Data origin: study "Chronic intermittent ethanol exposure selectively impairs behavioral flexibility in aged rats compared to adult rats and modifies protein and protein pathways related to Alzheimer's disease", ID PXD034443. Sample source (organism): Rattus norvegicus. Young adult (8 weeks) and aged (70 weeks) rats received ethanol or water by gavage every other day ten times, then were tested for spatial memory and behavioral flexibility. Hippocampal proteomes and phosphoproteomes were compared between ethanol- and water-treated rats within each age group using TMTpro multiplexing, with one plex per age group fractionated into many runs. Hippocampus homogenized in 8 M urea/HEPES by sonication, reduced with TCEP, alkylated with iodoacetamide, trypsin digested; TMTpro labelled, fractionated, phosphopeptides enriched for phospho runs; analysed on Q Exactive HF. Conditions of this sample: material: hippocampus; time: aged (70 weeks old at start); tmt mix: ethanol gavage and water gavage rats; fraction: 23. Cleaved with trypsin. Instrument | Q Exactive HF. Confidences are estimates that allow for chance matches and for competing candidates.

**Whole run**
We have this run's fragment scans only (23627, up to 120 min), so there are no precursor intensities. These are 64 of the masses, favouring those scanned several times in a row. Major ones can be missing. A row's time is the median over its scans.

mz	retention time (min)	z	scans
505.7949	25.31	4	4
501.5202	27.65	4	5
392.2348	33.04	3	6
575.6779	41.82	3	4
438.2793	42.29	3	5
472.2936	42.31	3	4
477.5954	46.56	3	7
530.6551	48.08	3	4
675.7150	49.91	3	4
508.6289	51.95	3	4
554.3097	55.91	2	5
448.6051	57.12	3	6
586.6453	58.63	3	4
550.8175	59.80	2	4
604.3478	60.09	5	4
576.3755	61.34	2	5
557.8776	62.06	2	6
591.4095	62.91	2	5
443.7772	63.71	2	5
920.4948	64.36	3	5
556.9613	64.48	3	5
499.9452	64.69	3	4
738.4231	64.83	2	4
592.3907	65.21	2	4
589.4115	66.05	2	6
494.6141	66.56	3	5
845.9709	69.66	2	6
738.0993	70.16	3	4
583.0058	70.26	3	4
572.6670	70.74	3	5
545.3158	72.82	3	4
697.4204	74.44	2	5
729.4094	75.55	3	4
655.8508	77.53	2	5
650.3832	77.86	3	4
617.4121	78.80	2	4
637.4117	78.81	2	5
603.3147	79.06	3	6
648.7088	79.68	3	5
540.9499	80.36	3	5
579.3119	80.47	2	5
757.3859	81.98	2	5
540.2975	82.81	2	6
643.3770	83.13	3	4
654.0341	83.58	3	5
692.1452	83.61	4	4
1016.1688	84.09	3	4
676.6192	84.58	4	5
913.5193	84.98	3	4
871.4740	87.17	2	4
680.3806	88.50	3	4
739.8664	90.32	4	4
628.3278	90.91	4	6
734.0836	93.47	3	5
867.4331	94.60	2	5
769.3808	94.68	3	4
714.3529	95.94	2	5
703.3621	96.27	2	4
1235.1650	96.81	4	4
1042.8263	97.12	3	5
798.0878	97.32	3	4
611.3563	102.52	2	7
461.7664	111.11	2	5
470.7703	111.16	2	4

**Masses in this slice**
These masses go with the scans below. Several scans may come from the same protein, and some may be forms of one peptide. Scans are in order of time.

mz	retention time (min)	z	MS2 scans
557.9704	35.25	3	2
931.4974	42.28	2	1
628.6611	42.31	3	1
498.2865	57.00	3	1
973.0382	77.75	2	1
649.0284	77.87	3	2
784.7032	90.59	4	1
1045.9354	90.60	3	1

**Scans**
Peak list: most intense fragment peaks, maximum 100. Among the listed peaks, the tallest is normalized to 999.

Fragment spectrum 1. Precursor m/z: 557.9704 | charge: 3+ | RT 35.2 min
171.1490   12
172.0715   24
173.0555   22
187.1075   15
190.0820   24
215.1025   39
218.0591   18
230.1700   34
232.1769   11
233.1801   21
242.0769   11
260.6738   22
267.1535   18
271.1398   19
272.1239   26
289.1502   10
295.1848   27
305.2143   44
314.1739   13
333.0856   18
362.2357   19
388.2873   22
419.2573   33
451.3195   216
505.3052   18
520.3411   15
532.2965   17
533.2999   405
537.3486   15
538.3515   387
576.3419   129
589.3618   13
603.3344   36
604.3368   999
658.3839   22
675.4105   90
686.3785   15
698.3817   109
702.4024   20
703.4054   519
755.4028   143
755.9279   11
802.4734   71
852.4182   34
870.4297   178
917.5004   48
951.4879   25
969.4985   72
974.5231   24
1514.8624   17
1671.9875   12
Peptide matches:
1. (+304.21)-GGNAVVDGC(+57.02)SK(+304.21) | very strong, 99%
From: Glutamate--cysteine ligase catalytic subunit (Gclc, P19468)
Ions assigned: GN internal (172.0715), DG internal (173.0555), VD-CO internal (187.1075), VD internal (215.1025), GC(+57.02) internal (218.0591), y2-H2O++ (260.6738), VDG internal (272.1239), tag ion (305.2143), DGC(+57.02) internal (333.0856), b1 (362.2357), b2 (419.2573), y1 (451.3195), a3 (505.3052), y2-H2O (520.3411), b3 (533.2999), y2 (538.3515), a4 (576.3419), b4 (604.3368), a5 (675.4105), b5-NH3 (686.3785), y3 (698.3817), b5 (703.4054), y4 (755.4028), b6 (802.4734), y5-H2O (852.4182), y5 (870.4297), b7 (917.5004), y6-H2O (951.4879), y6 (969.4985), b8 (974.5231)

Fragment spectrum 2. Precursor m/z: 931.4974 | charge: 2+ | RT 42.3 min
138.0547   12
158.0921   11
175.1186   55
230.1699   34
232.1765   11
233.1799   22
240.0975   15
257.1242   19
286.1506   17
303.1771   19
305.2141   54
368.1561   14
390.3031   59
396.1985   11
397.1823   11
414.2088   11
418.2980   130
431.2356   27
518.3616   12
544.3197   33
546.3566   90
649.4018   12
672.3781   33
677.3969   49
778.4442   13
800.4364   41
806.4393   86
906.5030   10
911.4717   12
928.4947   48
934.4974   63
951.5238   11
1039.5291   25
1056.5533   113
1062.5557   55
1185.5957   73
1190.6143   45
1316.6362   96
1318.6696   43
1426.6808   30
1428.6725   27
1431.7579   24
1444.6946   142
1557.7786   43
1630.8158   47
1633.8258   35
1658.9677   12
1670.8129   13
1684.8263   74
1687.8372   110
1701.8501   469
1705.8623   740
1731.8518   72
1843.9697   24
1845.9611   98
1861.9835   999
Peptide matches:
1. (+304.21)-LQMEQQQQLQQR | very strong, 99%
From: Mitochondrial import receptor subunit TOM22 homolog (Tomm22, Q75Q41)
Ions assigned: y1-NH3 (158.0921), y1 (175.1186), y2-NH3 (286.1506), y2 (303.1771), tag ion (305.2141), a1 (390.3031), y3-NH3 (414.2088), b1 (418.2980), y3 (431.2356), a2 (518.3616), y4 (544.3197), b2 (546.3566), a3 (649.4018), y5 (672.3781), b3 (677.3969), a4 (778.4442), y6 (800.4364), b4 (806.4393), a5 (906.5030), y7-NH3 (911.4717), y7 (928.4947), b5 (934.4974), y8-NH3 (1039.5291), y8 (1056.5533), b6 (1062.5557), y9 (1185.5957), b7 (1190.6143), y10 (1316.6362), b8 (1318.6696), y11-H2O (1426.6808), b9 (1431.7579), y11 (1444.6946), parent (1861.9835)

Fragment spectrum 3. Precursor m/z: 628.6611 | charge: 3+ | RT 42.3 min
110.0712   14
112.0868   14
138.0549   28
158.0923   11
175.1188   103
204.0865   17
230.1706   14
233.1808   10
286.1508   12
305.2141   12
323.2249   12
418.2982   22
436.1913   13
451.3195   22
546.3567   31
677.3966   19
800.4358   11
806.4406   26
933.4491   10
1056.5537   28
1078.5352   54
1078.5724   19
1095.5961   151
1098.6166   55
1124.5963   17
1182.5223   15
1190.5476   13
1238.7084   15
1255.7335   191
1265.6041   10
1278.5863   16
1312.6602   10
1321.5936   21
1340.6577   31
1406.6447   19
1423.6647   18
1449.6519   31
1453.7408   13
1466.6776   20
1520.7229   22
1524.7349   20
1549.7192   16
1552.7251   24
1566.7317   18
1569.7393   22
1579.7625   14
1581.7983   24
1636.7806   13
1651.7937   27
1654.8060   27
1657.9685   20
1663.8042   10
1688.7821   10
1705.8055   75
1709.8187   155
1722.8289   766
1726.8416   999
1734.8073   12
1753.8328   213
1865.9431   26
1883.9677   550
Peptide matches:
1. (+304.21)-LQMEQQQQLQQR, carrying a sodium ion in place of a proton (+21.982 Da) at an undetermined site | weak, 40%
From: Mitochondrial import receptor subunit TOM22 homolog (Tomm22, Q75Q41), if the peptide is right
Ions assigned: immonium R-NH3 (112.0868), y1-NH3 (158.0923), y1 (175.1188), y2-NH3 (286.1508), tag ion (305.2141), b1 (418.2982), b2 (546.3567), b3 (677.3966), y6 (800.4358), y8 (1056.5537), y9-NH3 (1190.5476), a8 (1312.6602), y10-NH3 (1321.5936), b8 (1340.6577), y11-NH3 (1449.6519), b9 (1453.7408), y11 (1466.6776), b10 (1581.7983), parent (1883.9677)

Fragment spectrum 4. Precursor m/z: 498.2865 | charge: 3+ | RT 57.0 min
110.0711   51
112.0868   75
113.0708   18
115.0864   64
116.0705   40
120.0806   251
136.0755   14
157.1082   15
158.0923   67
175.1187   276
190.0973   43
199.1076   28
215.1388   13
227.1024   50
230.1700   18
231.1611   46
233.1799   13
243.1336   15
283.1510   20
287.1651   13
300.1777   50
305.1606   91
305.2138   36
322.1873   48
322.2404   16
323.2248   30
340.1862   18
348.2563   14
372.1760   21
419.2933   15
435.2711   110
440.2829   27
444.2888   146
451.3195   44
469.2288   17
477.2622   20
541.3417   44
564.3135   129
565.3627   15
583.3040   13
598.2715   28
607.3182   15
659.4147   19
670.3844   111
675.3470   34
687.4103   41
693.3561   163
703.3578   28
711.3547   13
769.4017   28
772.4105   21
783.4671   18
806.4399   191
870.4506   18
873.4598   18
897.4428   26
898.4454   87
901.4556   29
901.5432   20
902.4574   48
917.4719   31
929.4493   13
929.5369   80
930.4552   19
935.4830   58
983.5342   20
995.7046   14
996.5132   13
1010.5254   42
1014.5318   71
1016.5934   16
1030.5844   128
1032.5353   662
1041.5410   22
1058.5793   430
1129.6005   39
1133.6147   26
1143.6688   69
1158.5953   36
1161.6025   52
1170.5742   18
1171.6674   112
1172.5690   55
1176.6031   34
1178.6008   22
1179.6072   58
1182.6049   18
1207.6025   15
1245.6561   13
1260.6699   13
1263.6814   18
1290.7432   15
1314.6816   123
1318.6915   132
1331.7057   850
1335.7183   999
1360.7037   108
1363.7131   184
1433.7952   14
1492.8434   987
Peptide matches:
1. (+304.21)-RPELEEIFR | very strong, 99%
From: Phosphoinositide phospholipase C (Plcd3, A0ABK0LMR7)
Ions assigned: immonium R-NH3 (112.0868), immonium F (120.0806), y1-H2O (157.1082), y1-NH3 (158.0923), y1 (175.1187), b1++ (231.1611), y2-NH3 (305.1606), tag ion (305.2138), y2 (322.1873), PEL internal (340.1862), ELE internal (372.1760), y3 (435.2711), PELE internal (469.2288), b2-NH3 (541.3417), y4 (564.3135), PELEE internal (598.2715), a3 (659.4147), b3-NH3 (670.3844), y5-H2O (675.3470), b3 (687.4103), y5 (693.3561), PELEEI internal (711.3547), b4-NH3 (783.4671), y6 (806.4399), a5 (901.5432), y7-H2O (917.4719), b5 (929.5369), y7 (935.4830), y8-H2O (1014.5318), a6 (1030.5844), y8 (1032.5353), b6 (1058.5793), a7 (1143.6688), b7 (1171.6674), parent (1492.8434)

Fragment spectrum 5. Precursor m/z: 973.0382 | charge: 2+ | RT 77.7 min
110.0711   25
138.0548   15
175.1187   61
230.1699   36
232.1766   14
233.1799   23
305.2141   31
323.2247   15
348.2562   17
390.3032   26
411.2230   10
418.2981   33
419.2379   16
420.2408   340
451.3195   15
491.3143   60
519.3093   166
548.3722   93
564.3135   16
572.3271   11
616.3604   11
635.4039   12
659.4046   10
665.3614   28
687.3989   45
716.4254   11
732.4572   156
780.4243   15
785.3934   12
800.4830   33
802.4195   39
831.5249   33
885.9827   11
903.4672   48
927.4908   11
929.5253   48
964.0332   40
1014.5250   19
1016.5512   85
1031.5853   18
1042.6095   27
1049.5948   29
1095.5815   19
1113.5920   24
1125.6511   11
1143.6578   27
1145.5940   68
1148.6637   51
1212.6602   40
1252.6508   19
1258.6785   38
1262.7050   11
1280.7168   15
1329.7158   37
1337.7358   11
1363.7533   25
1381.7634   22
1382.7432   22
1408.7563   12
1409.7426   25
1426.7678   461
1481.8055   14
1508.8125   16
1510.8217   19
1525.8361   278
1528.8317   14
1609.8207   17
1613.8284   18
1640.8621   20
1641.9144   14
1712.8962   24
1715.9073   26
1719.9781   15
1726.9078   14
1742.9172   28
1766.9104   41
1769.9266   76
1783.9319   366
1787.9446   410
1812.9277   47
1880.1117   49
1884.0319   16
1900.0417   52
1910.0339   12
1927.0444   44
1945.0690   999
Peptide matches:
1. (+304.21)-DVPAIEITHTFLER | very strong, 99%
From: Amine oxidase [flavin-containing] A (Maoa, P21396)
Ions assigned: immonium H (110.0711), y1 (175.1187), tag ion (305.2141), PAIE internal (411.2230), b1 (420.2408), a2 (491.3143), b2 (519.3093), y4 (564.3135), b3 (616.3604), a4 (659.4046), y5 (665.3614), b4 (687.3989), y6-NH3 (785.3934), b5 (800.4830), y6 (802.4195), b13++ (885.9827), y7 (903.4672), b6 (929.5253), parent-H2O++ (964.0332), y8 (1016.5512), b7 (1042.6095), b8-H2O (1125.6511), b8 (1143.6578), y9 (1145.5940), y10 (1258.6785), b9-H2O (1262.7050), b9 (1280.7168), y11 (1329.7158), b10-H2O (1363.7533), b10 (1381.7634), y12-H2O (1408.7563), y12-NH3 (1409.7426), y12 (1426.7678), y13-NH3 (1508.8125), b11-H2O (1510.8217), y13 (1525.8361), b11 (1528.8317), b12 (1641.9144), parent (1945.0690)
Apparently also in the isolation window: (+304.21)-IM(+15.99)NTFSVVPSPK(+304.21) (2+), giving y1 (451.3195), y2 (548.3722), y3 (635.4039), y4 (732.4572), b4 (780.4243), y5 (831.5249), b5 (927.4908), b6 (1014.5250), b7 (1113.5920), b8 (1212.6602)

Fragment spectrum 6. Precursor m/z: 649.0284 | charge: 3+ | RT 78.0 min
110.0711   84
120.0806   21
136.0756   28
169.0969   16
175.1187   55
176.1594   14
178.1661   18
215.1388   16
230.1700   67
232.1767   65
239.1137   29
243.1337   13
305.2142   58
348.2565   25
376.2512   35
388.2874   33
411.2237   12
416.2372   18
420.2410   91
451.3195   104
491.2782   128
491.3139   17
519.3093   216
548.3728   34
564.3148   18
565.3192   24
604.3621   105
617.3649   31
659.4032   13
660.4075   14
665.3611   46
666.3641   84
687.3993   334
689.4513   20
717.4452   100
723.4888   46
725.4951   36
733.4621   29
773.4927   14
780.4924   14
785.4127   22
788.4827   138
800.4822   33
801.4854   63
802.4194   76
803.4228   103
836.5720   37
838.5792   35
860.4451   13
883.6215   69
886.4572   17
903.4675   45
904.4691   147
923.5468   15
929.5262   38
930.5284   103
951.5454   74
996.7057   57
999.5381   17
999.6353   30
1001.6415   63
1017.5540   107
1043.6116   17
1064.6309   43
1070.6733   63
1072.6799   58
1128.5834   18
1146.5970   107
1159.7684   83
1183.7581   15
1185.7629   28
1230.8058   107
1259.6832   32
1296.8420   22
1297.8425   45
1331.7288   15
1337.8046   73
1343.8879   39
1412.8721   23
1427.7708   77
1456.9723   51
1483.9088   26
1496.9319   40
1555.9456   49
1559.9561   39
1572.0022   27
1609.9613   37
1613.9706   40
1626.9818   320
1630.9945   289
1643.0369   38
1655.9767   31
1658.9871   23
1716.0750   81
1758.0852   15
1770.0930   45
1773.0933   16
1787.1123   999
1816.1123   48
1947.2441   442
Same neutral mass as scan 5, in a different charge state and at about the same time. Shared peaks include scan 5's b4, b5, b6, y1, y4, y5, y6 and y7.
Peptide matches:
1. (+304.21)-DVPAIEITHTFLER | very strong, 99%
From: Amine oxidase [flavin-containing] A (Maoa, P21396)
Ions assigned: immonium H (110.0711), immonium F (120.0806), y1 (175.1187), tag ion (305.2142), b1 (420.2410), a2 (491.3139), b2 (519.3093), y4 (564.3148), a4 (659.4032), y5 (665.3611), b4 (687.3993), b5 (800.4822), y6 (802.4194), y7 (903.4675), b6 (929.5262)

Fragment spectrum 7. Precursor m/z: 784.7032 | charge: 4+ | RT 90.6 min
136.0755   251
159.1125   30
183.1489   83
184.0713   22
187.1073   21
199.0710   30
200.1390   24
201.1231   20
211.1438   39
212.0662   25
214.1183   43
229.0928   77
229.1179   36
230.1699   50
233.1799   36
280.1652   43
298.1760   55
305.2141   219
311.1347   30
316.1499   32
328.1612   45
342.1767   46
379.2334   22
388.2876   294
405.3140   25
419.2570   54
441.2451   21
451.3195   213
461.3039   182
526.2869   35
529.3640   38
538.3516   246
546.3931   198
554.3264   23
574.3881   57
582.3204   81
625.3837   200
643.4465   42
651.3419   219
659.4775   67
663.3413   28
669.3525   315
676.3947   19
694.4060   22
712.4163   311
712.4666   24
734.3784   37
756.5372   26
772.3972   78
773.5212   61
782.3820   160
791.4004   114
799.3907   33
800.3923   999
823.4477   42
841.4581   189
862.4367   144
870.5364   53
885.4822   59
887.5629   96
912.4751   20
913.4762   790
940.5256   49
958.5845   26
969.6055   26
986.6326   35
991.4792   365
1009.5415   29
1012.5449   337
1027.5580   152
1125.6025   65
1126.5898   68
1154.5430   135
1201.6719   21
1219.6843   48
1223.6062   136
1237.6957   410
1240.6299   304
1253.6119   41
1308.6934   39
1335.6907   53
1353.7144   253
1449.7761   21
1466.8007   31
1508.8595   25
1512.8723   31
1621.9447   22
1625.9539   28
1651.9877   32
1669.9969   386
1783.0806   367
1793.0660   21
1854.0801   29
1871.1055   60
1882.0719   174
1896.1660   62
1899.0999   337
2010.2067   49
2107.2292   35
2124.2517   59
Peptide matches:
1. (+304.21)-NYSMIVNNLLK(+304.21)PISVESSSK(+304.21) | very strong, 99%
From: Calcyclin-binding protein (Cacybp, Q6AYK6)
Ions assigned: immonium Y (136.0755), SV-CO internal (159.1125), PI-CO internal (183.1489), SV internal (187.1073), IS internal (201.1231), PI internal (211.1438), VN internal (214.1183), NN internal (229.0928), VE internal (229.1179), PIS-H2O internal (280.1652), PIS internal (298.1760), tag ion (305.2141), SVE internal (316.1499), VNN internal (328.1612), NNL internal (342.1767), b1 (419.2570), IVNN internal (441.2451), y1 (451.3195), PISVE internal (526.2869), y2 (538.3516), LK(+304.21) internal (546.3931), a2 (554.3264), b2 (582.3204), y3 (625.3837), LK(+304.21)P internal (643.4465), b3-H2O (651.3419), LLK(+304.21) internal (659.4775), b3 (669.3525), y4-H2O (694.4060), y4 (712.4163), a4 (772.3972), NLLK(+304.21) internal (773.5212), b4-H2O (782.3820), b4 (800.3923), y5-H2O (823.4477), y5 (841.4581), a5 (885.4822), b5 (913.4762), y6 (940.5256), y7-H2O (1009.5415), b6 (1012.5449), y7 (1027.5580), b7 (1126.5898), y9-H2O (1219.6843), b8-NH3 (1223.6062), y9 (1237.6957), b8 (1240.6299), b9 (1353.7144), b10-NH3 (1449.7761), b10 (1466.8007), y10-H2O (1651.9877), y10 (1669.9969), y11 (1783.0806), a11 (1871.1055), b11-NH3 (1882.0719), y12 (1896.1660), b11 (1899.0999), y13 (2010.2067), y14-NH3 (2107.2292), y14 (2124.2517)

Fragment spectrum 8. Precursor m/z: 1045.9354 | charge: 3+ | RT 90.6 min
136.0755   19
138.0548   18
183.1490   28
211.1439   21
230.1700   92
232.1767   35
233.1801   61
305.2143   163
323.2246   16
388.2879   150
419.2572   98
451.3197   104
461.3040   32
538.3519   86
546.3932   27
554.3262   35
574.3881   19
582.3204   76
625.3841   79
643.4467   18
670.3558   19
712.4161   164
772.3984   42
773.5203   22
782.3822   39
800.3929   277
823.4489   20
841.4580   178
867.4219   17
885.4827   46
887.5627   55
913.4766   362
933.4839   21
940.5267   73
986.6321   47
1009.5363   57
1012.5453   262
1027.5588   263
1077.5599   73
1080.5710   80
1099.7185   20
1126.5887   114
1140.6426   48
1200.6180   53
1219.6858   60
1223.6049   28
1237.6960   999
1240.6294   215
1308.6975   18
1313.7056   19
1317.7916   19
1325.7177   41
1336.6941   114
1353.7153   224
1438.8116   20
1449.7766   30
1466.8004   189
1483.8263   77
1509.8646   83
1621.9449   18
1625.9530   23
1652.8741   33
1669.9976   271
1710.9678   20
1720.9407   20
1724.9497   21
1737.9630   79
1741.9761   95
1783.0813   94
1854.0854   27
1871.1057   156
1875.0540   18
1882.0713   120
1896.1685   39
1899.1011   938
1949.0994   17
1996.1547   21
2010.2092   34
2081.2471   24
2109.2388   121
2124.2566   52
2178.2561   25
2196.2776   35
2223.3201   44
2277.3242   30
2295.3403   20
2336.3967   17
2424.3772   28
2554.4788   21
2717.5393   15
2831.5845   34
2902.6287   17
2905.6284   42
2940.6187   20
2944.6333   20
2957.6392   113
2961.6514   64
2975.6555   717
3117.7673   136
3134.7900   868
Same neutral mass as scan 7, in a different charge state and at about the same time. The peaks in common include that scan's y6, y7, y9, y10, y11, y12, y13 and y14.
Peptide matches:
1. (+304.21)-NYSMIVNNLLK(+304.21)PISVESSSK(+304.21) | very strong, 99%
From: Calcyclin-binding protein (Cacybp, Q6AYK6)
Ions assigned: immonium Y (136.0755), PI-CO internal (183.1490), PI internal (211.1439), tag ion (305.2143), b1 (419.2572), y1 (451.3197), y2 (538.3519), LK(+304.21) internal (546.3932), a2 (554.3262), b2 (582.3204), y3 (625.3841), LK(+304.21)P internal (643.4467), y4 (712.4161), a4 (772.3984), NLLK(+304.21) internal (773.5203), b4-H2O (782.3822), b4 (800.3929), y5-H2O (823.4489), y5 (841.4580), a5 (885.4827), b5 (913.4766), y6 (940.5267), b6 (1012.5453), y7 (1027.5588), b7 (1126.5887), y8 (1140.6426), y9-H2O (1219.6858), b8-NH3 (1223.6049), y9 (1237.6960), b8 (1240.6294), a9 (1325.7177), b9-NH3 (1336.6941), b9 (1353.7153), a10 (1438.8116), b10-NH3 (1449.7766), b10 (1466.8004), y10 (1669.9976), y11 (1783.0813), a11 (1871.1057), b11-NH3 (1882.0713), y12 (1896.1685), b11 (1899.1011), b12 (1996.1547), y13 (2010.2092), a13 (2081.2471), b13 (2109.2388), y14 (2124.2566), b14-H2O (2178.2561), b14 (2196.2776), y15 (2223.3201), b15-H2O (2277.3242), b15 (2295.3403), y16 (2336.3967), b16 (2424.3772), y18 (2554.4788), y19 (2717.5393)

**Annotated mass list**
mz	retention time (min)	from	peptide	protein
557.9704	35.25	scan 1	(+304.21)-GGNAVVDGC(+57.02)SK(+304.21)	Gclc
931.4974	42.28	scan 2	(+304.21)-LQMEQQQQLQQR	Tomm22
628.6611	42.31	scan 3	(+304.21)-LQMEQQQQLQQR + a sodium ion in place of a proton (+21.982 Da) (site open) (only a guess)	Tomm22, if the peptide is right
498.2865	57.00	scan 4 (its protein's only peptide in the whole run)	(+304.21)-RPELEEIFR	Plcd3 (rests on one peptide)
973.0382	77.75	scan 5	(+304.21)-DVPAIEITHTFLER	Maoa
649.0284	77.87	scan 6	(+304.21)-DVPAIEITHTFLER	Maoa
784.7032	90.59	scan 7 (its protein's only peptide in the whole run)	(+304.21)-NYSMIVNNLLK(+304.21)PISVESSSK(+304.21)	Cacybp (rests on one peptide)
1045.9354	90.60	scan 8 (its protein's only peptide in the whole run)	(+304.21)-NYSMIVNNLLK(+304.21)PISVESSSK(+304.21)	Cacybp (rests on one peptide)